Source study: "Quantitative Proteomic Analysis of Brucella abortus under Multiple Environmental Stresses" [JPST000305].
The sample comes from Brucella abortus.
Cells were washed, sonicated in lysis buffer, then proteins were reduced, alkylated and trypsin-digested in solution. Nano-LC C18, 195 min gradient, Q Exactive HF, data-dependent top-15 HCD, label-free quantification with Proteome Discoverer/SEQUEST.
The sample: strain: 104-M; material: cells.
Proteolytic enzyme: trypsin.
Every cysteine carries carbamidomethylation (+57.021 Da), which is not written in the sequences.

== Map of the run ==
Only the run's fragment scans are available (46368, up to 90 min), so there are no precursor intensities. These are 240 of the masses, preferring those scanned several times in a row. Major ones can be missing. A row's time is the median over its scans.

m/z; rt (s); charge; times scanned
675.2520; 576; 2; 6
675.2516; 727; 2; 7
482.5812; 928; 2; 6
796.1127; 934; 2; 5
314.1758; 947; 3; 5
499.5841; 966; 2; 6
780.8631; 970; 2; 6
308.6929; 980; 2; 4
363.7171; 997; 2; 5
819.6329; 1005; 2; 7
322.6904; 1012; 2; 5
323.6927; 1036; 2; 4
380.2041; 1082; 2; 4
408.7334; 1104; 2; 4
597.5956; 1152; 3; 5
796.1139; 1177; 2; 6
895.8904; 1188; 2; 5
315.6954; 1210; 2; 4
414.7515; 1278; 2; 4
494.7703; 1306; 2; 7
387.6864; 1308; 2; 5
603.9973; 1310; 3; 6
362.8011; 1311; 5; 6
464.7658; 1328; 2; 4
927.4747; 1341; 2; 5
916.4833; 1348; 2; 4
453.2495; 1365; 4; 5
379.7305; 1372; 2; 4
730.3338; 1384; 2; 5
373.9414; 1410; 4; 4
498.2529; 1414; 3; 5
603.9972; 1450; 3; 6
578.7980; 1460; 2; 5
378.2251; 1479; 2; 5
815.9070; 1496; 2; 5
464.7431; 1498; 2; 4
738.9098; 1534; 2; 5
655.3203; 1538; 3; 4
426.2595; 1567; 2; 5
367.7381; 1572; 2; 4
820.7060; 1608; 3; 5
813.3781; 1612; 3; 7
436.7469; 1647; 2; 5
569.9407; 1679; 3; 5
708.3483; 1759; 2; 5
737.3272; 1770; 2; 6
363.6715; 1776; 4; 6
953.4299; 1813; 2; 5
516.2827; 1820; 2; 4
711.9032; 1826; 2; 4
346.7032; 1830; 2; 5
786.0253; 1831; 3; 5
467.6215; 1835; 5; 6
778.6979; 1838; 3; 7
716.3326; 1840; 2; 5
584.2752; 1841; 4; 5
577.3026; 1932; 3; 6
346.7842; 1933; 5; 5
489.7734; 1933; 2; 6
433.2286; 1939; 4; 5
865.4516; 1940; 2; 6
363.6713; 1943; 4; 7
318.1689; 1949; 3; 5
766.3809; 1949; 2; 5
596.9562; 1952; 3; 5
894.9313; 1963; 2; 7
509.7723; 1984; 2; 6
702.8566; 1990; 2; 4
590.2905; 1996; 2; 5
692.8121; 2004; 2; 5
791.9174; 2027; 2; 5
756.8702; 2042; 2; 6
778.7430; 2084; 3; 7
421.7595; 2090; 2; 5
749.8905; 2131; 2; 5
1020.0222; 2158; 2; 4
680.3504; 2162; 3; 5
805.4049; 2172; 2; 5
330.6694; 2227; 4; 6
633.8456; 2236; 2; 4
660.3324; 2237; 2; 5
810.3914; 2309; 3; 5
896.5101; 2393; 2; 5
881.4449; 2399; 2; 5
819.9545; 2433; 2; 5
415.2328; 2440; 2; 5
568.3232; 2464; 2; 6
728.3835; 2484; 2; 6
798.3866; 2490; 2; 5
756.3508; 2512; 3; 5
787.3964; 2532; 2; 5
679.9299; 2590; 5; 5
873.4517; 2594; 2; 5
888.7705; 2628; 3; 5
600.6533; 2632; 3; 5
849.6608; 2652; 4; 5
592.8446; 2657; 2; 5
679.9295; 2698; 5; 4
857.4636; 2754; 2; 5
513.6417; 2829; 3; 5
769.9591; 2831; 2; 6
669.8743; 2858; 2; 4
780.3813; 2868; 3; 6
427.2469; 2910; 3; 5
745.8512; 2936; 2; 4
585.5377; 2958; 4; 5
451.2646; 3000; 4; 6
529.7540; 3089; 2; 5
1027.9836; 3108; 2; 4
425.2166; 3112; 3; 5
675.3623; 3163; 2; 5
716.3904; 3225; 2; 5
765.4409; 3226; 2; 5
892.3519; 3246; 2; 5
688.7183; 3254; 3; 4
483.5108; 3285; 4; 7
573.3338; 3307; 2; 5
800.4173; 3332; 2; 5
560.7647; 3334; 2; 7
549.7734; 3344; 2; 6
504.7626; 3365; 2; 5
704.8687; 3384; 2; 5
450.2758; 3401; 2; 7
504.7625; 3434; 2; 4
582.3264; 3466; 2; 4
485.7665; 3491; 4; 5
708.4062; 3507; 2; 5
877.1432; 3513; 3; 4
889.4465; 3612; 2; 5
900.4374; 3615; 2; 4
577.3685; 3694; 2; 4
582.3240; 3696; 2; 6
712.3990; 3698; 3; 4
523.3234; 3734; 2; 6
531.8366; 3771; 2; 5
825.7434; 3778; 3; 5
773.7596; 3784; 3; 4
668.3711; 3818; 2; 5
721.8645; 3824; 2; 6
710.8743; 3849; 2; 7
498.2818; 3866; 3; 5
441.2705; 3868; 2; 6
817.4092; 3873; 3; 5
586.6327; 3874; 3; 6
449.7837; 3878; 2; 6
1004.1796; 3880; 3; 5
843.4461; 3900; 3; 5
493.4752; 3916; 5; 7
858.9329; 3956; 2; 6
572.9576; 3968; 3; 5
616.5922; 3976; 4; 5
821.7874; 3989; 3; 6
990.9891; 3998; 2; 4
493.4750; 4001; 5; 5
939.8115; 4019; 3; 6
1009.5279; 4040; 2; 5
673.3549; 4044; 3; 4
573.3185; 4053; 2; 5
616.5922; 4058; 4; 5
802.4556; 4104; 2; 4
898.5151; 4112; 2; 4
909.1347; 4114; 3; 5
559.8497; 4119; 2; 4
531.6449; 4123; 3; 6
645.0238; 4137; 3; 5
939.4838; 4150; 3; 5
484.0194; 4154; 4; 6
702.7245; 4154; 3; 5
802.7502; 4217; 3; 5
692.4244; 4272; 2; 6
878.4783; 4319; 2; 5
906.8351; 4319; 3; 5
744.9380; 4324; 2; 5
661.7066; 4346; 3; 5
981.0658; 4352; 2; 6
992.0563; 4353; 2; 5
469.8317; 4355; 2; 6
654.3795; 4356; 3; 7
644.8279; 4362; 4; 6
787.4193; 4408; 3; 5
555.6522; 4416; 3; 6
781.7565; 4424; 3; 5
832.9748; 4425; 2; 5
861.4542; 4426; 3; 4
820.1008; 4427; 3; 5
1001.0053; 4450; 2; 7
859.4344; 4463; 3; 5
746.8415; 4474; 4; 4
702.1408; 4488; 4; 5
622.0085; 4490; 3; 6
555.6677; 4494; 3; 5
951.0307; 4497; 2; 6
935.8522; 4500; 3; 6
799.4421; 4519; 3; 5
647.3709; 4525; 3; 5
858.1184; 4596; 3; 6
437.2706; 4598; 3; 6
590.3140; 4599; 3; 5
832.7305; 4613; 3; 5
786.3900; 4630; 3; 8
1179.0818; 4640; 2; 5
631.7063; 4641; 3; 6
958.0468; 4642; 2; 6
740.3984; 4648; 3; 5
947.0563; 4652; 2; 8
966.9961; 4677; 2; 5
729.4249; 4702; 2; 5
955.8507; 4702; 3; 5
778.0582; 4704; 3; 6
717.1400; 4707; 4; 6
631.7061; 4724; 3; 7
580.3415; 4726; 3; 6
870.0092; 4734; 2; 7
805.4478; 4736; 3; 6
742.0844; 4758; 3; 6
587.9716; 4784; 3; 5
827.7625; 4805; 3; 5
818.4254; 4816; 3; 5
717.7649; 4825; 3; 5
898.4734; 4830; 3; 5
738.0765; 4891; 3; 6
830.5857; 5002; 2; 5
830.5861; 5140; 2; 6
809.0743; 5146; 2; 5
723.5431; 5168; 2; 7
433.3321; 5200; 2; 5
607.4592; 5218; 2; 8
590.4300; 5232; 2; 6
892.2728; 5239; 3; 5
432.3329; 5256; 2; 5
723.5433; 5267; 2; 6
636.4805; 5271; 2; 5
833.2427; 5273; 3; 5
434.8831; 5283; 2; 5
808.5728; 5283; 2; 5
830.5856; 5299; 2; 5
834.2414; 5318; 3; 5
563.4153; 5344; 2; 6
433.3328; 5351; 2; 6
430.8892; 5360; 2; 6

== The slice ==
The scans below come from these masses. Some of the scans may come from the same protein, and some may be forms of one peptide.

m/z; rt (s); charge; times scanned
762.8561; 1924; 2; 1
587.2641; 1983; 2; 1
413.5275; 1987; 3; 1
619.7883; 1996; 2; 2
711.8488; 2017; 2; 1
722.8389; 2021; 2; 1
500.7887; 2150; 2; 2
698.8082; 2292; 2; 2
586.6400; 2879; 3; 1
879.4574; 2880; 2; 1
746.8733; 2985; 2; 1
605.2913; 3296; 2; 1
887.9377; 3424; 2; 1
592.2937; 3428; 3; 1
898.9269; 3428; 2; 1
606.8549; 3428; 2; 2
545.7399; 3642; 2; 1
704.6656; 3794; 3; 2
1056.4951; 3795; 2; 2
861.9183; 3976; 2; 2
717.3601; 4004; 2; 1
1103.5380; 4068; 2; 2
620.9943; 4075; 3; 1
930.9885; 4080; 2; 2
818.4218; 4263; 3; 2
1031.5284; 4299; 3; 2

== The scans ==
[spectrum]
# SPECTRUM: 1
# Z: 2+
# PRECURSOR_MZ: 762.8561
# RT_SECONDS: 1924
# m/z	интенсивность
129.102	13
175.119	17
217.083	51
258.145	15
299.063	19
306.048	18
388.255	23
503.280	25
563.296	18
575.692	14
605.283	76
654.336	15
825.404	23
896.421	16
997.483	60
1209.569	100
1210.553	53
Interpretation: TDVPDTAFDACGKK (90%)
Protein: Probable sugar-binding periplasmic protein (BruAb2_0537, O06875)
Fragment annotation: [(1209.569, "y11"), (605.283, "y11^2"), (997.483, "y9"), (217.083, "b2"), (825.404, "y7"), (563.296, "y5"), (896.421, "y8"), (129.102, "y1-H2O")]

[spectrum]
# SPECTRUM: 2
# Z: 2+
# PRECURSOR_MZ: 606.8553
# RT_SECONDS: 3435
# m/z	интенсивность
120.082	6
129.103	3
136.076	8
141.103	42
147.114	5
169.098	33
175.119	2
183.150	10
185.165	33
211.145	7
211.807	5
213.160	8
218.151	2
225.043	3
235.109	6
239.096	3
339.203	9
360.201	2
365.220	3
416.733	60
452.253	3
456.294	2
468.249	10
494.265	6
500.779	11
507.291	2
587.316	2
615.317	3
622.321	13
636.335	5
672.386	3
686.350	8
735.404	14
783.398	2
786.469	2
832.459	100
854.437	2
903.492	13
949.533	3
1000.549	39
Interpretation: VIPAPLQEFAK (99%)
Protein: Probable sugar-binding periplasmic protein (BruAb2_0537, O06875)
Fragment annotation: [(832.459, "y7"), (416.733, "y7^2"), (141.103, "int(PA-CO)"), (1000.549, "y9"), (185.165, "a2"), (169.098, "int(PA)"), (735.404, "y6"), (622.321, "y5"), (903.492, "y8"), (500.779, "y9^2"), (183.150, "int(IP-CO)"), (468.249, "int(PLQE)"), (339.203, "int(PLQ)"), (213.160, "b2"), (686.350, "int(PLQEFA)"), (211.145, "int(IP)"), (494.265, "y4"), (120.082, "imm F"), (147.114, "y1"), (636.335, "int(PAPLQE)"), (365.220, "y3"), (129.103, "y1-H2O"), (452.253, "y8^2"), (615.317, "int(PLQEF)"), (507.291, "int(PAPLQ)"), (218.151, "y2")]

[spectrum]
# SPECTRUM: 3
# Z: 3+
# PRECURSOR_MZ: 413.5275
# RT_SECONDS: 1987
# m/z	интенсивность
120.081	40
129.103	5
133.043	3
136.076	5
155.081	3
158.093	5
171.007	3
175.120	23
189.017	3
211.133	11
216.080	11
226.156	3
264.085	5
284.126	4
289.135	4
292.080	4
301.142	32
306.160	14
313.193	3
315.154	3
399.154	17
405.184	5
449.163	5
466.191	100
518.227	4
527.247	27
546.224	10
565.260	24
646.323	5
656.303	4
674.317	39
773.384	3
Interpretation: KPGEDFVCMR (99%)
Protein: Probable sugar-binding periplasmic protein (BruAb2_0537, O06875)
Fragment annotation: [(466.191, "y3"), (120.081, "imm F"), (674.317, "b6"), (527.247, "b5"), (565.260, "y4"), (175.120, "y1"), (399.154, "int(PGED)"), (306.160, "y2"), (546.224, "int(PGEDF)"), (158.093, "y1-NH3"), (449.163, "y3-NH3"), (264.085, "int(CM-CO)"), (646.323, "a6"), (289.135, "y2-NH3"), (284.126, "int(PGE)"), (292.080, "int(CM)"), (656.303, "b6-H2O"), (226.156, "b2"), (133.043, "imm C(cam)"), (155.081, "int(PG)"), (773.384, "b7")]

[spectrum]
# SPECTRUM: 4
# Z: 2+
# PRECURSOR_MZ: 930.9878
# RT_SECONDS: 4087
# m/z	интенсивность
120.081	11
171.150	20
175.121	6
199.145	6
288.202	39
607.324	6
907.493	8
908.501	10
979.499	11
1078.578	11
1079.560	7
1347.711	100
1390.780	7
Interpretation: VTAGNAPTAVQMLGFDIR (90%)
Protein: Probable sugar-binding periplasmic protein (BruAb2_0537, O06875)
Fragment annotation: [(1347.711, "y12"), (288.202, "y2"), (979.499, "y8"), (1078.578, "y9"), (120.081, "imm F"), (175.121, "y1"), (607.324, "y5")]

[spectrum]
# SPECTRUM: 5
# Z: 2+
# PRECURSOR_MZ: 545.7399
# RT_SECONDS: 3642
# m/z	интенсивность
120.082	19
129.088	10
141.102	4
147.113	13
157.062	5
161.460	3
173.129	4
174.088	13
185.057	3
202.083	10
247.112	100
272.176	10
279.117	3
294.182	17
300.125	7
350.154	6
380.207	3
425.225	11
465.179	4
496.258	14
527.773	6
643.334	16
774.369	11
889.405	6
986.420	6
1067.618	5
Interpretation: NSDMFAMFK (99%)
Protein: Probable sugar-binding periplasmic protein (BruAb2_0537, O06875)
Fragment annotation: [(120.082, "imm F"), (294.182, "y2"), (643.334, "y5"), (496.258, "y4"), (147.113, "y1"), (174.088, "a2"), (774.369, "y6"), (425.225, "y3"), (202.083, "b2"), (350.154, "int(MFA)"), (889.405, "y7"), (465.179, "int(DMFA)"), (185.057, "b2-NH3"), (279.117, "int(MF)")]

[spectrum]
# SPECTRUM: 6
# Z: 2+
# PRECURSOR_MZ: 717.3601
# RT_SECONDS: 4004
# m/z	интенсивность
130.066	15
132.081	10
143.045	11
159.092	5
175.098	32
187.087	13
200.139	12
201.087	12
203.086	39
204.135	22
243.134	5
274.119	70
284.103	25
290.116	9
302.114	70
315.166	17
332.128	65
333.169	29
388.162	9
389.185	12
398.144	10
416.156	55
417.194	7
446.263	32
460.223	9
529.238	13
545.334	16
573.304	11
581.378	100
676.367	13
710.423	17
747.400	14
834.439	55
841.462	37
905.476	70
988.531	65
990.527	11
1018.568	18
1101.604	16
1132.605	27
Interpretation: DWNLASAMVIEGK (99%)
Protein: Probable sugar-binding periplasmic protein (BruAb2_0537, O06875)
Fragment annotation: [(905.476, "y9"), (274.119, "a2"), (302.114, "b2"), (416.156, "b3"), (834.439, "y8"), (446.263, "y4"), (1132.605, "y11"), (284.103, "b2-H2O"), (204.135, "y2"), (1018.568, "y10"), (315.166, "y3-H2O"), (545.334, "y5"), (747.400, "y7"), (676.367, "y6"), (529.238, "b4"), (389.185, "int(SAMV)"), (398.144, "b3-H2O"), (290.116, "int(SAM)"), (388.162, "a3"), (159.092, "imm W"), (243.134, "int(IE)")]
Probable co-eluting peptide: MAEIFMEPPVLR, charge 2, m/z 716.87; its peaks: b2 203.086, b3 332.128, y5 581.378, y6 710.423, y7 841.462, y8 988.531

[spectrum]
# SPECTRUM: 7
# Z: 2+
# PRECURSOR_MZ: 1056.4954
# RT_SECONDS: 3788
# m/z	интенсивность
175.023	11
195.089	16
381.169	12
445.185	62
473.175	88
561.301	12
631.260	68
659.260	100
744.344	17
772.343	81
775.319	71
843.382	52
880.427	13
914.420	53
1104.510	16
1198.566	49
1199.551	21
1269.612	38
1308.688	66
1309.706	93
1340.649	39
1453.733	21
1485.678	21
Interpretation: YDGHWIAAPVNIHSTNWM (90%)
Protein: Probable sugar-binding periplasmic protein (BruAb2_0537, O06875)
Fragment annotation: [(659.260, "b5"), (473.175, "b4"), (772.343, "b6"), (775.319, "y6"), (631.260, "a5"), (445.185, "a4"), (914.420, "b8"), (843.382, "b7"), (1198.566, "y10"), (1340.649, "y12"), (1269.612, "y11"), (1453.733, "y13"), (195.089, "int(GH)"), (381.169, "int(GHW)")]

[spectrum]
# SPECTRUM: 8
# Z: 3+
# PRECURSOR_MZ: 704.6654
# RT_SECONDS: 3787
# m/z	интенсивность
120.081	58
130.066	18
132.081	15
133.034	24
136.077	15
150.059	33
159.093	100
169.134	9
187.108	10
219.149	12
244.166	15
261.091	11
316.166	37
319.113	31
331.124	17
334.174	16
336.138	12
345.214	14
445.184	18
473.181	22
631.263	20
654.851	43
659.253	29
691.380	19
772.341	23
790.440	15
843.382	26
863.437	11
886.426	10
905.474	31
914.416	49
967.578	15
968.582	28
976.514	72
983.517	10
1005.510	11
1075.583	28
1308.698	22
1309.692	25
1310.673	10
Same neutral mass as scan 7, at another charge and at about the same time. Shared peaks include that scan's b4, b5, b6, b7 and b8.
Interpretation: YDGHWIAAPVNIHSTNWM (90%)
Protein: Probable sugar-binding periplasmic protein (BruAb2_0537, O06875)
Fragment annotation: [(159.093, "imm W"), (914.416, "b8"), (150.059, "y1"), (659.253, "b5"), (843.382, "b7"), (772.341, "b6"), (473.181, "b4"), (631.263, "a5"), (445.184, "a4"), (136.077, "imm Y"), (336.138, "y2"), (261.091, "b2-H2O"), (886.426, "a8")]

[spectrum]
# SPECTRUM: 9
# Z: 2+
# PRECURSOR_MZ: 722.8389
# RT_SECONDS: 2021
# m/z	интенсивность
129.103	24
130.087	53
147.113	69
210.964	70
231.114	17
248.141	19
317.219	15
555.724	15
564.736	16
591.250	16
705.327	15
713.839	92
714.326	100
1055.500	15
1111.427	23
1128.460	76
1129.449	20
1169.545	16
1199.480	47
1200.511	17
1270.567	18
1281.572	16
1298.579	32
Interpretation: QFNGQLSSEDAVK plus a sodium ion in place of a proton (+21.982 Da), site not determined (40%)
Protein: Probable sugar-binding periplasmic protein (BruAb2_0537, O06875), if the peptide is right
Fragment annotation: [(714.326, "precursor-NH3^2"), (713.839, "precursor-H2O^2"), (1128.460, "b10"), (147.113, "y1"), (130.087, "y1-NH3"), (129.103, "y1-H2O"), (1111.427, "b10-NH3"), (248.141, "a2"), (1169.545, "y11"), (1055.500, "y10"), (317.219, "y3")]

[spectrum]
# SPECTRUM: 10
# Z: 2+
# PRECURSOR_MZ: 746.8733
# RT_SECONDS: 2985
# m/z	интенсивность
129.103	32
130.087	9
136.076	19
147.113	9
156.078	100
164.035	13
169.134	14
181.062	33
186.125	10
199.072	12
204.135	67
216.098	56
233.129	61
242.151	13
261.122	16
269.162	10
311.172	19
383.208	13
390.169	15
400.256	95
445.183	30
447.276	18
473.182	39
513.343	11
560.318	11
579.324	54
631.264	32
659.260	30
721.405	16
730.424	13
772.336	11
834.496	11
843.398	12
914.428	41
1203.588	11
Against scan 8, this peptide measures about 619.24 Da lighter. Shared peaks include that scan's b4, b5, b6, b7 and b8.
Interpretation: YDGHWIAAPVNIH (99%)
Protein: Probable sugar-binding periplasmic protein (BruAb2_0537, O06875)
Fragment annotation: [(156.078, "y1"), (579.324, "y5"), (914.428, "b8"), (473.182, "b4"), (631.264, "a5"), (445.183, "a4"), (659.260, "b5"), (311.172, "int(PVN)"), (136.076, "imm Y"), (721.405, "y7"), (383.208, "y3"), (843.398, "b7"), (834.496, "y8"), (772.336, "b6"), (269.162, "y2")]

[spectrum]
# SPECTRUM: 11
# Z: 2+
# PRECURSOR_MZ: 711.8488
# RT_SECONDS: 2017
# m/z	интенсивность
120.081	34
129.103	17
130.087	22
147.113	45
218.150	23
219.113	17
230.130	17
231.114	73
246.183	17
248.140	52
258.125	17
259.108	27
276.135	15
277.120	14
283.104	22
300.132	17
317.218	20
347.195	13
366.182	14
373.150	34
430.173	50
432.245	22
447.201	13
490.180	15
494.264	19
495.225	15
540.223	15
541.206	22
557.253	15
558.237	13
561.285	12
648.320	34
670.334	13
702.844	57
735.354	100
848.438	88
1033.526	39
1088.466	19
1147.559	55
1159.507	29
Interpretation: QFNGQLSSEDAVK (99%)
Protein: Probable sugar-binding periplasmic protein (BruAb2_0537, O06875)
Fragment annotation: [(735.354, "y7"), (848.438, "y8"), (702.844, "precursor-H2O^2"), (1147.559, "y11"), (248.140, "a2"), (430.173, "b4-NH3"), (147.113, "y1"), (1033.526, "y10"), (373.150, "b3-NH3"), (120.081, "imm F"), (648.320, "y6"), (1159.507, "b11-H2O"), (259.108, "b2-NH3"), (432.245, "y4"), (130.087, "y1-NH3"), (317.218, "y3"), (1088.466, "b10-H2O"), (300.132, "int(NGQ)"), (129.103, "y1-H2O"), (246.183, "y2"), (258.125, "b2-H2O"), (276.135, "b2"), (557.253, "b5-H2O"), (558.237, "b5-NH3"), (447.201, "b4"), (670.334, "b6-H2O"), (561.285, "y5")]

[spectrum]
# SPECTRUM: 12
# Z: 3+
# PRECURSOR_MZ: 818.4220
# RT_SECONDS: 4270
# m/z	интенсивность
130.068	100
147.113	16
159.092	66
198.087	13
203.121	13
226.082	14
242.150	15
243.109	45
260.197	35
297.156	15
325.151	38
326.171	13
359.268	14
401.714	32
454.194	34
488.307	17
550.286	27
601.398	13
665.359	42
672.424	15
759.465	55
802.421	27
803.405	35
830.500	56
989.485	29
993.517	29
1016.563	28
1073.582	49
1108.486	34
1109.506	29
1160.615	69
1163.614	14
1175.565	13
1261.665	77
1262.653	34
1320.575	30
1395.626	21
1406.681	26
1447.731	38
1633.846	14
Interpretation: QNVEVLHWWTSGGEASALEVLK (99%)
Protein: Probable sugar-binding periplasmic protein (BruAb2_0537, O06875)
Fragment annotation: [(1261.665, "y13"), (1160.615, "y12"), (159.092, "imm W"), (830.500, "y8"), (759.465, "y7"), (1073.582, "y11"), (243.109, "b2"), (665.359, "b6-H2O"), (325.151, "b3-NH3"), (1447.731, "y14"), (803.405, "b7-NH3"), (260.197, "y2"), (454.194, "b4-NH3"), (401.714, "b7-H2O^2"), (989.485, "b8-NH3"), (1016.563, "y10"), (802.421, "b7-H2O"), (488.307, "y4"), (147.113, "y1"), (672.424, "y6"), (359.268, "y3"), (1633.846, "y15"), (226.082, "b2-NH3"), (601.398, "y5"), (1175.565, "b9-NH3")]

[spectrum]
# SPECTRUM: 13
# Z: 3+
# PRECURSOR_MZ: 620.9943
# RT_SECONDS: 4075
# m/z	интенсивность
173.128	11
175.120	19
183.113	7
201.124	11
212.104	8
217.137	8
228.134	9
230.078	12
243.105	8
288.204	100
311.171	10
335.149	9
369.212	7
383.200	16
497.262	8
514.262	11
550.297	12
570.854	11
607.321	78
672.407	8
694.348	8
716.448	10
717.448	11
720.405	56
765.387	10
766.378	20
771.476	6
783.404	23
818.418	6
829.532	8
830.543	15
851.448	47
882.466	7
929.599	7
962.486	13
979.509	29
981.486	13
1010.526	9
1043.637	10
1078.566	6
Same neutral mass as scan 4, at another charge and at about the same time. Recurring here: that scan's y1, y2, y5, y8 and y9.
Interpretation: VTAGNAPTAVQMLGFDIR (99%)
Protein: Probable sugar-binding periplasmic protein (BruAb2_0537, O06875)
Fragment annotation: [(288.204, "y2"), (607.321, "y5"), (720.405, "y6"), (851.448, "y7"), (979.509, "y8"), (783.404, "b9"), (766.378, "b9-NH3"), (175.120, "y1"), (962.486, "y8-NH3"), (550.297, "y4"), (201.124, "b2"), (514.262, "b6"), (173.128, "a2"), (311.171, "b4-H2O"), (765.387, "b9-H2O"), (1010.526, "b11"), (228.134, "int(VQ)"), (694.348, "b8-H2O"), (882.466, "b10"), (183.113, "b2-H2O"), (369.212, "int(PTAV)"), (1078.566, "y9")]

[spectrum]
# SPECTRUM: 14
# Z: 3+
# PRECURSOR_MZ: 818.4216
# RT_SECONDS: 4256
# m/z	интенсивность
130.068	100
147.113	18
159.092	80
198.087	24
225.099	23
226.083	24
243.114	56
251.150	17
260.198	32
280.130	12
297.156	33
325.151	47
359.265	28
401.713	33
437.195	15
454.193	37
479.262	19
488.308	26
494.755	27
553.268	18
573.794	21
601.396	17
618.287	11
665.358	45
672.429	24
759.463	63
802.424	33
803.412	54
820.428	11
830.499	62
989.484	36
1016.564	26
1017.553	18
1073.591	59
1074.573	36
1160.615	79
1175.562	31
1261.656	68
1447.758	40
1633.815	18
Same precursor as scan 12 and at about the same time. Recurring here: scan 12's y7, y8, y10, y11, y12, y13, y14 and y15.
Interpretation: QNVEVLHWWTSGGEASALEVLK (99%)
Protein: Probable sugar-binding periplasmic protein (BruAb2_0537, O06875)
Fragment annotation: [(159.092, "imm W"), (1160.615, "y12"), (1261.656, "y13"), (759.463, "y7"), (830.499, "y8"), (1073.591, "y11"), (803.412, "b7-NH3"), (325.151, "b3-NH3"), (665.358, "b6-H2O"), (1447.758, "y14"), (454.193, "b4-NH3"), (989.484, "b8-NH3"), (802.424, "b7-H2O"), (401.713, "b7-H2O^2"), (260.198, "y2"), (1175.562, "b9-NH3"), (359.265, "y3"), (494.755, "b8-H2O^2"), (1016.564, "y10"), (488.308, "y4"), (226.083, "b2-NH3"), (672.429, "y6"), (225.099, "b2-H2O"), (479.262, "int(EVLH)"), (553.268, "b5-NH3"), (147.113, "y1"), (1633.815, "y15"), (251.150, "int(LH)"), (601.396, "y5"), (820.428, "b7")]

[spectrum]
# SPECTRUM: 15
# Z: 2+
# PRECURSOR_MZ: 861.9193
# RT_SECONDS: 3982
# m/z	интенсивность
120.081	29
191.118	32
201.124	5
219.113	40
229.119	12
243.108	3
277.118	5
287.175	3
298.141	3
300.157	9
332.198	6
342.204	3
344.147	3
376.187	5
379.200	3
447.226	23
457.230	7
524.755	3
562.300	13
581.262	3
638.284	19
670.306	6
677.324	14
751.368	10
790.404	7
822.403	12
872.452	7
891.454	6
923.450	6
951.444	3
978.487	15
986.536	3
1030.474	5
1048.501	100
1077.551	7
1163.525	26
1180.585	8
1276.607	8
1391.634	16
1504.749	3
Interpretation: AFIDLDPEALGSDTMK (99%)
Protein: Probable sugar-binding periplasmic protein (BruAb2_0537, O06875)
Fragment annotation: [(1048.501, "y10"), (219.113, "b2"), (191.118, "a2"), (120.081, "imm F"), (1163.525, "y11"), (447.226, "b4"), (638.284, "y6"), (1391.634, "y13"), (822.403, "y8"), (229.119, "int(ID)"), (751.368, "y7"), (1276.607, "y12"), (457.230, "int(IDLD)"), (332.198, "b3"), (201.124, "int(ID-CO)"), (376.187, "int(FID)"), (344.147, "int(DLD)"), (342.204, "int(IDL)"), (951.444, "y9"), (298.141, "int(PEA)"), (581.262, "y5"), (379.200, "y3"), (524.755, "y10^2")]
Probable co-eluting peptide: VPISMTTAALGGQFEVSTLDGTQTR, charge 3, m/z 860.77; its peaks: y5 562.300, y6 677.324, y7 790.404, b9 872.452, y8 891.454, y9 978.487, y10 1077.551

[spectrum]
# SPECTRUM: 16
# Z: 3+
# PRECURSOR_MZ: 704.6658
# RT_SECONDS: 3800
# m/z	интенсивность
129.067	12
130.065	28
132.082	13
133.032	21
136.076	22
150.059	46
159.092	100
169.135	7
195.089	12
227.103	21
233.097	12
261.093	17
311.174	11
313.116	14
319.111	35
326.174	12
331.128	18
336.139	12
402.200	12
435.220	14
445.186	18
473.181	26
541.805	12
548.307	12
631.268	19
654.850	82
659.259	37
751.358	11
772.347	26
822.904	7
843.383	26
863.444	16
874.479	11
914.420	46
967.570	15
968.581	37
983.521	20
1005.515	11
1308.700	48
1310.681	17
The same neutral mass as scan 7, in a different charge state and at about the same time. Recurring here: scan 7's b4, b5, b6, b7 and b8.
Interpretation: YDGHWIAAPVNIHSTNWM (90%)
Protein: Probable sugar-binding periplasmic protein (BruAb2_0537, O06875)
Fragment annotation: [(159.092, "imm W"), (150.059, "y1"), (914.420, "b8"), (659.259, "b5"), (473.181, "b4"), (772.347, "b6"), (843.383, "b7"), (136.076, "imm Y"), (631.268, "a5"), (445.186, "a4"), (336.139, "y2"), (311.174, "int(PVN)"), (822.904, "b15-H2O^2")]

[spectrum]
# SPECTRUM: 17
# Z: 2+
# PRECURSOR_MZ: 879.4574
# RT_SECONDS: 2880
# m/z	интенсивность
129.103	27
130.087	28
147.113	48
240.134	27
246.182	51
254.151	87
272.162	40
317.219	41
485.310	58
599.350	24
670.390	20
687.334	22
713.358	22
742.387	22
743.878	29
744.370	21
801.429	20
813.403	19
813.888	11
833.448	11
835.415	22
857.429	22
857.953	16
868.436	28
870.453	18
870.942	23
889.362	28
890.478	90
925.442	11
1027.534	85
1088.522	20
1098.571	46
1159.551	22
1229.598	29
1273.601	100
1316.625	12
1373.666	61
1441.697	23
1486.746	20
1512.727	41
Interpretation: GTLLGSMAHGYANPAAVK (99%)
Protein: Probable sugar-binding periplasmic protein (BruAb2_0537, O06875)
Fragment annotation: [(1273.601, "b13"), (890.478, "y9"), (254.151, "b3-H2O"), (1027.534, "y10"), (1373.666, "y14"), (485.310, "y5"), (246.182, "y2"), (147.113, "y1"), (1098.571, "y11"), (317.219, "y3"), (1512.727, "b16"), (272.162, "b3"), (743.878, "y15^2"), (1229.598, "y12"), (868.436, "b9"), (130.087, "y1-NH3"), (240.134, "int(PAA)"), (129.103, "y1-H2O"), (599.350, "y6"), (870.942, "precursor-NH3^2"), (1441.697, "b15"), (1159.551, "b12"), (687.334, "y14^2"), (713.358, "b8-H2O"), (670.390, "y7"), (1088.522, "b11"), (1486.746, "y15"), (870.453, "precursor-H2O^2"), (833.448, "y8")]

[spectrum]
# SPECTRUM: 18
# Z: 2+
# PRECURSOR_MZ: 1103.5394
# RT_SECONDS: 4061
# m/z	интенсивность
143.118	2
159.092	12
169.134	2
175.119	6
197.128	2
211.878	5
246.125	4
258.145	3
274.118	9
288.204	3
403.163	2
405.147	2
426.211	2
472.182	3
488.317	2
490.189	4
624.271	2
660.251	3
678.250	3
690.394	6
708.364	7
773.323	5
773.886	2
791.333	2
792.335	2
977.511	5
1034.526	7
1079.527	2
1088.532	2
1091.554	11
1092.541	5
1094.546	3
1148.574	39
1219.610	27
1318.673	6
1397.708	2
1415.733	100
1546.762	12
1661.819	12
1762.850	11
Interpretation: GISWTDMPVAGGGGTEAMTVLR (99%)
Protein: Probable sugar-binding periplasmic protein (BruAb2_0537, O06875)
Fragment annotation: [(1415.733, "y15"), (1148.574, "y12"), (1219.610, "y13"), (1546.762, "y16"), (159.092, "imm W"), (1661.819, "y17"), (1762.850, "y18"), (1091.554, "y11"), (274.118, "int(SW)"), (1034.526, "y10"), (708.364, "y15^2"), (690.394, "y6"), (1318.673, "y14"), (175.119, "y1"), (773.323, "b7-H2O"), (977.511, "y9"), (246.125, "int(SW-CO)"), (288.204, "y2"), (258.145, "b3"), (1094.546, "precursor-H2O^2"), (1397.708, "y15-H2O"), (169.134, "int(PV-CO)"), (488.317, "y4"), (197.128, "int(PV)"), (403.163, "int(WTD)"), (426.211, "b4-H2O"), (791.333, "b7"), (773.886, "y16^2"), (143.118, "a2")]

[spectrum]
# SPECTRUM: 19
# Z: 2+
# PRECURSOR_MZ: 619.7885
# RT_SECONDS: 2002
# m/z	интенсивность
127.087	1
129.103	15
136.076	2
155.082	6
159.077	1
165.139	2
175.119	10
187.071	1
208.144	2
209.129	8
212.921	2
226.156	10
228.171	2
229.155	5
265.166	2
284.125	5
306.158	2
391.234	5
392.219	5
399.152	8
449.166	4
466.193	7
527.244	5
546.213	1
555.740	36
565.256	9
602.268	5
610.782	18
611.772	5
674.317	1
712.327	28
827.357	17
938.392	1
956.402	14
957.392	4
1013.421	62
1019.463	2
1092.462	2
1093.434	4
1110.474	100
The same neutral mass as scan 3, at another charge and at about the same time. Recurring here: scan 3's b2, b5, b6, y1, y2, y3 and y4.
Interpretation: KPGEDFVCMR (99%)
Protein: Probable sugar-binding periplasmic protein (BruAb2_0537, O06875)
Fragment annotation: [(1110.474, "y9"), (1013.421, "y8"), (555.740, "y9^2"), (712.327, "y5"), (610.782, "precursor-H2O^2"), (827.357, "y6"), (956.402, "y7"), (175.119, "y1"), (226.156, "b2"), (565.256, "y4"), (209.129, "b2-NH3"), (399.152, "int(PGED)"), (466.193, "y3"), (155.082, "int(PG)"), (284.125, "int(PGE)"), (527.244, "b5"), (449.166, "y3-NH3"), (1093.434, "y9-NH3"), (265.166, "b3-H2O"), (208.144, "b2-H2O"), (306.158, "y2"), (1092.462, "y9-H2O"), (938.392, "y7-H2O"), (674.317, "b6"), (127.087, "int(PG-CO)"), (187.071, "int(GE)"), (159.077, "int(GE-CO)")]

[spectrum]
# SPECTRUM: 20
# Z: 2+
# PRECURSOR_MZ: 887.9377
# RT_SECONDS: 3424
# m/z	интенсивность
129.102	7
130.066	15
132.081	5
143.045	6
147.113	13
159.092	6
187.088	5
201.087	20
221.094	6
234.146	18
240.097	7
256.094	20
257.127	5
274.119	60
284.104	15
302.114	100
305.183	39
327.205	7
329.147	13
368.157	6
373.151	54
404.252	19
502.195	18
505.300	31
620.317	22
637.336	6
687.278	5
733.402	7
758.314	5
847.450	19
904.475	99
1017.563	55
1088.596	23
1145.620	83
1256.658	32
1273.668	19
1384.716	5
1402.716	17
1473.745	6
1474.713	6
Interpretation: DWAEQGALGNLDTVASK (99%)
Protein: Probable sugar-binding periplasmic protein (BruAb2_0537, O06875)
Fragment annotation: [(302.114, "b2"), (904.475, "y9"), (1145.620, "y12"), (274.119, "a2"), (1017.563, "y10"), (373.151, "b3"), (305.183, "y3"), (1256.658, "y13-NH3"), (505.300, "y5"), (1088.596, "y11"), (620.317, "y6"), (201.087, "int(AE)"), (1273.668, "y13"), (847.450, "y8"), (404.252, "y4"), (234.146, "y2"), (502.195, "b4"), (1402.716, "y14"), (284.104, "b2-H2O"), (329.147, "int(AEQ)"), (147.113, "y1"), (129.102, "y1-H2O"), (733.402, "y7"), (159.092, "imm W"), (637.336, "y13^2"), (1473.745, "y15"), (1384.716, "y14-H2O"), (257.127, "int(QGA)"), (687.278, "b6"), (758.314, "b7")]

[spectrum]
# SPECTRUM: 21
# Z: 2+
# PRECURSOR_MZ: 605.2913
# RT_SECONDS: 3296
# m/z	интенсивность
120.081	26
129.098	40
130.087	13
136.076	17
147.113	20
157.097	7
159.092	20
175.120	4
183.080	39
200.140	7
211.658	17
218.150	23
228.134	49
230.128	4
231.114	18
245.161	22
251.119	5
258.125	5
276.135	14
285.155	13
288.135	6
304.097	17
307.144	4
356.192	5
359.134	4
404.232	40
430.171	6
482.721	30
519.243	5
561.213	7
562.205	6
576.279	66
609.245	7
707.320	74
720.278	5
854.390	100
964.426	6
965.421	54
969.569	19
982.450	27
Interpretation: AGVQFMGDWAK (99%)
Protein: Probable sugar-binding periplasmic protein (BruAb2_0537, O06875)
Fragment annotation: [(854.390, "y7"), (707.320, "y6"), (576.279, "y5"), (965.421, "y8-NH3"), (228.134, "b3"), (404.232, "y3"), (482.721, "y8-H2O^2"), (982.450, "y8"), (120.081, "imm F"), (218.150, "y2"), (147.113, "y1"), (159.092, "imm W"), (304.097, "int(MGD)"), (276.135, "int(QF)"), (130.087, "y1-NH3"), (285.155, "int(GVQ)"), (200.140, "a3"), (157.097, "int(GV)"), (964.426, "y8-H2O"), (430.171, "int(GDWA)"), (356.192, "b4"), (258.125, "int(WA)"), (359.134, "int(GDW)"), (230.128, "int(WA-CO)")]

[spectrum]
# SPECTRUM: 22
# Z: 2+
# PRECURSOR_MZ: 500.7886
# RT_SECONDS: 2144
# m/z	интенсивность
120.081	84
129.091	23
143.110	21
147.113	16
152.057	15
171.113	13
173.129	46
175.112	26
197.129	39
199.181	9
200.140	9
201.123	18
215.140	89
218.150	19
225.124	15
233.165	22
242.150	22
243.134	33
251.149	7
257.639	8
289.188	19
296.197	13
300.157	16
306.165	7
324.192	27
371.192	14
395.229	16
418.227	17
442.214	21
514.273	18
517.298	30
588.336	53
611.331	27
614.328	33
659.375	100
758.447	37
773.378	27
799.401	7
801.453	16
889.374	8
Interpretation: ELVAAVEAAK (99%)
Protein: Probable sugar-binding periplasmic protein (BruAb2_0537, O06875)
Fragment annotation: [(659.375, "y7"), (215.140, "a2"), (588.336, "y6"), (758.447, "y8"), (243.134, "b2"), (517.298, "y5"), (324.192, "b3-H2O"), (242.150, "int(VAA)"), (289.188, "y3"), (218.150, "y2"), (201.123, "y2-NH3"), (418.227, "y4"), (300.157, "int(AVE)"), (395.229, "b4-H2O"), (147.113, "y1"), (225.124, "b2-H2O"), (371.192, "int(AAVE)"), (171.113, "int(VA)"), (200.140, "y2-H2O")]

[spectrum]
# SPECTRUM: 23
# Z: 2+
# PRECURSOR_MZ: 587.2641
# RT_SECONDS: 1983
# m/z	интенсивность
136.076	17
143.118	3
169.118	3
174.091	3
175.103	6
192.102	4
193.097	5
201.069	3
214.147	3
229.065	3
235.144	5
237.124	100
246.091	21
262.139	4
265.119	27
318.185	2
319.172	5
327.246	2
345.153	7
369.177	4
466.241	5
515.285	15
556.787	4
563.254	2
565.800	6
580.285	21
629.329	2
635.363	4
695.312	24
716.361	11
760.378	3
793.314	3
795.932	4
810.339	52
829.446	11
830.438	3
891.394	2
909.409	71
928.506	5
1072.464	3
Interpretation: TYVDDNFSGR (99%)
Protein: Probable sugar-binding periplasmic protein (BruAb2_0537, O06875)
Fragment annotation: [(237.124, "a2"), (909.409, "y8"), (810.339, "y7"), (265.119, "b2"), (695.312, "y6"), (580.285, "y5"), (136.076, "imm Y"), (319.172, "y3"), (466.241, "y4"), (793.314, "y7-NH3"), (1072.464, "y9"), (563.254, "y5-NH3"), (891.394, "y8-H2O")]
Probable co-eluting peptide: MNVISNPGVDK, charge 2, m/z 587.30; its peaks: b2 246.091, y2 262.139, y5 515.285, y6 629.329, y7 716.361, y8 829.446, y9 928.506

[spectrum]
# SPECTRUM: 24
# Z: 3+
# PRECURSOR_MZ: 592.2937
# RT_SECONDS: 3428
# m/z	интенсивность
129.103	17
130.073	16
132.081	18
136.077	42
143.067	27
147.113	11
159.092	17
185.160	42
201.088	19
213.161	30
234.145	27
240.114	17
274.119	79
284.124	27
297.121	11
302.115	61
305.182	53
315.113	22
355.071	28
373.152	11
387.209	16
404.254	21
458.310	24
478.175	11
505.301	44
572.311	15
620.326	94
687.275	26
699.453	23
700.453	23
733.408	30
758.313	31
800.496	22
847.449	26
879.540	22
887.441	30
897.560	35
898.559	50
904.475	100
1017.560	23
Same neutral mass as scan 20, in a different charge state and at about the same time. Shared peaks include scan 20's y3, y4, y5, y6, y7, y8, y9 and y10.
Interpretation: DWAEQGALGNLDTVASK (99%)
Protein: Probable sugar-binding periplasmic protein (BruAb2_0537, O06875)
Fragment annotation: [(904.475, "y9"), (620.326, "y6"), (274.119, "a2"), (302.115, "b2"), (305.182, "y3"), (505.301, "y5"), (758.313, "b7"), (733.408, "y7"), (887.441, "y9-NH3"), (234.145, "y2"), (847.449, "y8"), (687.275, "b6"), (1017.560, "y10"), (404.254, "y4"), (201.088, "int(AE)"), (159.092, "imm W"), (129.103, "y1-H2O"), (147.113, "y1"), (373.152, "b3")]

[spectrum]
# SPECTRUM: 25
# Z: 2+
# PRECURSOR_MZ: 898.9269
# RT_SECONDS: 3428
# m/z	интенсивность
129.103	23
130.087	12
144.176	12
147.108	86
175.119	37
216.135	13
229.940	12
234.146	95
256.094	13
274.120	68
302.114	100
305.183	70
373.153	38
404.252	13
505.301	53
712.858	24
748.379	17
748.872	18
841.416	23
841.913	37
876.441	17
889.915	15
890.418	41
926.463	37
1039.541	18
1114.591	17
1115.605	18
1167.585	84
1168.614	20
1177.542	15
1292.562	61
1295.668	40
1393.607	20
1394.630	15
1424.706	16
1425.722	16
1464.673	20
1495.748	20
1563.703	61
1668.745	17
Relative to scan 20, this peptide measures about 21.98 Da heavier. Shared peaks include scan 20's b2, b3, y2, y3, y4 and y5. Moved by the same mass: that scan's y9 to 926.463, y10 to 1039.541, y12 to 1167.585, y13 to 1295.668, y14 to 1424.706.
Interpretation: DWAEQGALGNLDTVASK with a sodium ion in place of a proton (+21.982 Da); the site is not settled (90%)
Protein: Probable sugar-binding periplasmic protein (BruAb2_0537, O06875)
Fragment annotation: [(302.114, "b2"), (234.146, "y2"), (1167.585, "y12"), (305.183, "y3"), (274.120, "a2"), (1563.703, "b15"), (1292.562, "b12"), (505.301, "y5"), (890.418, "precursor-NH3^2"), (1295.668, "y13"), (373.153, "b3"), (841.913, "y16^2 13C"), (926.463, "y9"), (712.858, "y14^2"), (129.103, "y1-H2O"), (841.416, "y16^2"), (1393.607, "b13"), (1495.748, "y15"), (1039.541, "y10"), (748.379, "y15^2"), (1424.706, "y14"), (889.915, "precursor-H2O^2"), (216.135, "y2-H2O"), (404.252, "y4"), (130.087, "y1-NH3")]

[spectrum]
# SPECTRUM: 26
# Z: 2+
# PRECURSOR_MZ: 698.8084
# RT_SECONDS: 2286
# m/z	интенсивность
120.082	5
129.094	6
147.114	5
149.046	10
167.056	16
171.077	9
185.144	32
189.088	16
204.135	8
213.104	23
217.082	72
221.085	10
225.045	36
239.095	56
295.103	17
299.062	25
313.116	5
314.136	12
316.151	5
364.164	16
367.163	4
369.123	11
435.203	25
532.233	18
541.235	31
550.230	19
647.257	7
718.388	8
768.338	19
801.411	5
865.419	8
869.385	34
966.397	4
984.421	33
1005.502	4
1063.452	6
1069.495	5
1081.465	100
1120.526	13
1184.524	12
Against scan 1, the neutral mass is about 128.10 Da lighter. Shared peaks include that scan's b2. Moved by the same mass, divided by the ion's charge: scan 1's y5 to 435.203 (y4 here), y8 to 768.338 (y7 here), y9 to 869.385 (y8 here), y11 to 1081.465 (y10 here), y11^2 to 541.235 (y10^2 here).
Interpretation: TDVPDTAFDACGK (99%)
Protein: Probable sugar-binding periplasmic protein (BruAb2_0537, O06875)
Fragment annotation: [(1081.465, "y10"), (217.082, "b2"), (869.385, "y8"), (541.235, "y10^2"), (435.203, "y4"), (550.230, "y5"), (768.338, "y7"), (532.233, "y10-H2O^2"), (364.164, "y3"), (189.088, "a2"), (314.136, "int(PDT)"), (204.135, "y2"), (1063.452, "y10-H2O"), (316.151, "b3"), (147.114, "y1"), (120.082, "imm F"), (966.397, "y9-H2O")]

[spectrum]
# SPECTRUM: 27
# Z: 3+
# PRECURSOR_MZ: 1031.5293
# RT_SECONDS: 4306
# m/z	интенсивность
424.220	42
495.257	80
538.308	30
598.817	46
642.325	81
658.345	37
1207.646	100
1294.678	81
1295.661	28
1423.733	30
Interpretation: VSEDKVPAQLEMASAIESPAFQSAFNVVK (60%)
Protein: Probable sugar-binding periplasmic protein (BruAb2_0537, O06875), if the peptide is right
Fragment annotation: [(1207.646, "y11"), (1294.678, "y12"), (598.817, "b11^2"), (658.345, "b6"), (1423.733, "y13")]

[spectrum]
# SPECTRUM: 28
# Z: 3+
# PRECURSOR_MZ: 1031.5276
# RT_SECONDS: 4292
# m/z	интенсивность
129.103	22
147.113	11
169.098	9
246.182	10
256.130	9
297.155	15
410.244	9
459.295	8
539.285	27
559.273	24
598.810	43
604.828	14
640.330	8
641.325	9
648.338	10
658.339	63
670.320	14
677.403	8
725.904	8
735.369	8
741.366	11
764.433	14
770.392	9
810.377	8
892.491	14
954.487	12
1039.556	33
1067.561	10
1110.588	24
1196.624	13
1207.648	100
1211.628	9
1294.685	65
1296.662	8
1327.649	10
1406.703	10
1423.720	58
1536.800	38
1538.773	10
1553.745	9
Interpretation: VSEDKVPAQLEMASAIESPAFQSAFNVVK (99%)
Protein: Probable sugar-binding periplasmic protein (BruAb2_0537, O06875)
Fragment annotation: [(1207.648, "y11"), (1294.685, "y12"), (658.339, "b6"), (1423.720, "y13"), (598.810, "b11^2"), (1536.800, "y14"), (1039.556, "y9"), (539.285, "int(PAQLE)"), (559.273, "b5"), (1110.588, "y10"), (129.103, "y1-H2O"), (297.155, "int(PAQ)"), (764.433, "y7"), (892.491, "y8"), (670.320, "int(PAQLEM)"), (1196.624, "b11"), (954.487, "b9"), (147.113, "y1"), (246.182, "y2"), (1538.773, "b15-H2O"), (1327.649, "b12"), (1406.703, "y13-NH3"), (1067.561, "b10"), (641.325, "b6-NH3"), (256.130, "int(SPA)"), (169.098, "b2-H2O"), (640.330, "b6-H2O"), (677.403, "y6"), (459.295, "y4")]

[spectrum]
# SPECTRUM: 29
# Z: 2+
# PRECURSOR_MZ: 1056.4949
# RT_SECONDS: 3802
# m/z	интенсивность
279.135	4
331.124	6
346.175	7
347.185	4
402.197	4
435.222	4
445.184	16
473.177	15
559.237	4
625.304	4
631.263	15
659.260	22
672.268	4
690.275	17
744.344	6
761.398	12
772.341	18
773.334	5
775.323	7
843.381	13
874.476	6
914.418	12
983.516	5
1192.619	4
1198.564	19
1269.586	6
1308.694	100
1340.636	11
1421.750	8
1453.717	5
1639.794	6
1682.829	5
Same neutral mass as scan 16, in a different charge state and at about the same time. Recurring here: that scan's b4, b5, b6, b7 and b8.
Interpretation: YDGHWIAAPVNIHSTNWM (90%)
Protein: Probable sugar-binding periplasmic protein (BruAb2_0537, O06875)
Fragment annotation: [(659.260, "b5"), (1198.564, "y10"), (772.341, "b6"), (445.184, "a4"), (473.177, "b4"), (631.263, "a5"), (843.381, "b7"), (914.418, "b8"), (1340.636, "y12"), (775.323, "y6"), (1639.794, "y14"), (744.344, "a6"), (1269.586, "y11"), (1453.717, "y13")]

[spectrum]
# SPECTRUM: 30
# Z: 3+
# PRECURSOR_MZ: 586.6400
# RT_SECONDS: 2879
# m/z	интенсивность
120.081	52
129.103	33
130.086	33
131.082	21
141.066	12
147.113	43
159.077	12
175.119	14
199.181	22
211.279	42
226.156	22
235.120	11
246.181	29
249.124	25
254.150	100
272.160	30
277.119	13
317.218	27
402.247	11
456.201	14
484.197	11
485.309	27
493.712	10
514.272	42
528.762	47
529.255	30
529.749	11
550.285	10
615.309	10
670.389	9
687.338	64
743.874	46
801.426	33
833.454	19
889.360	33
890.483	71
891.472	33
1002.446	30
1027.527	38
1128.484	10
Same neutral mass as scan 17, at another charge and at about the same time. Shared peaks include scan 17's y3, y5, y7, y8, y9, y10, y14^2 and y15^2.
Interpretation: GTLLGSMAHGYANPAAVK (99%)
Protein: Probable sugar-binding periplasmic protein (BruAb2_0537, O06875)
Fragment annotation: [(254.150, "b3-H2O"), (890.483, "y9"), (687.338, "y14^2"), (743.874, "y15^2"), (147.113, "y1"), (514.272, "y10^2"), (1027.527, "y10"), (130.086, "y1-NH3"), (129.103, "y1-H2O"), (272.160, "b3"), (246.181, "y2"), (317.218, "y3"), (485.309, "y5"), (131.082, "a2"), (833.454, "y8"), (141.066, "b2-H2O"), (159.077, "b2"), (615.309, "y12^2"), (670.389, "y7")]

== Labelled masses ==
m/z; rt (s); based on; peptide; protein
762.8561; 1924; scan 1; TDVPDTAFDACGKK; BruAb2_0537
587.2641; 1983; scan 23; TYVDDNFSGR; BruAb2_0537
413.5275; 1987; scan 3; KPGEDFVCMR; BruAb2_0537
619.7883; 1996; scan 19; KPGEDFVCMR; BruAb2_0537
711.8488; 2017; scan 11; QFNGQLSSEDAVK; BruAb2_0537
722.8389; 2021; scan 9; QFNGQLSSEDAVK with a sodium ion in place of a proton (+21.982 Da); the site is not settled (only a guess); BruAb2_0537, if the peptide is right
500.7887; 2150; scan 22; ELVAAVEAAK; BruAb2_0537
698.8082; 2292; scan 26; TDVPDTAFDACGK; BruAb2_0537
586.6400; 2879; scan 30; GTLLGSMAHGYANPAAVK; BruAb2_0537
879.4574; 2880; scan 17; GTLLGSMAHGYANPAAVK; BruAb2_0537
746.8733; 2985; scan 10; YDGHWIAAPVNIH; BruAb2_0537
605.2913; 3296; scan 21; AGVQFMGDWAK; BruAb2_0537
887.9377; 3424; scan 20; DWAEQGALGNLDTVASK; BruAb2_0537
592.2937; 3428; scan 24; DWAEQGALGNLDTVASK; BruAb2_0537
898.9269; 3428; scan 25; DWAEQGALGNLDTVASK with a sodium ion in place of a proton (+21.982 Da); the site is not settled; BruAb2_0537
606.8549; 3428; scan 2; VIPAPLQEFAK; BruAb2_0537
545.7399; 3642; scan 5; NSDMFAMFK; BruAb2_0537
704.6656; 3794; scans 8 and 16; YDGHWIAAPVNIHSTNWM; BruAb2_0537
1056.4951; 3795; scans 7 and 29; YDGHWIAAPVNIHSTNWM; BruAb2_0537
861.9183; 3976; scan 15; AFIDLDPEALGSDTMK; BruAb2_0537
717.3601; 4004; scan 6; DWNLASAMVIEGK; BruAb2_0537
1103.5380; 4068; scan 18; GISWTDMPVAGGGGTEAMTVLR; BruAb2_0537
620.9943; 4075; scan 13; VTAGNAPTAVQMLGFDIR; BruAb2_0537
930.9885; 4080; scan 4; VTAGNAPTAVQMLGFDIR; BruAb2_0537
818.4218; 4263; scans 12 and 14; QNVEVLHWWTSGGEASALEVLK; BruAb2_0537
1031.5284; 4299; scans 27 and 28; VSEDKVPAQLEMASAIESPAFQSAFNVVK; BruAb2_0537

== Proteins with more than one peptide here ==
- Scans 1, 2, 3, 4, 5, 6, 7, 8, 10, 11, 12, 13, 14, 15, 16, 17, 18, 19, 20, 21, 22, 23, 24, 25, 26, 28, 29 and 30: 19 peptides of Probable sugar-binding periplasmic protein (BruAb2_0537, O06875). These scans cover residues 31-52, 59-80, 83-117, 123-151, 215-230, 241-274, 283-292, 303-340, 347-360, 372-389 and 399-421 of its 421 residues. Scans 9 and 27 may belong here too.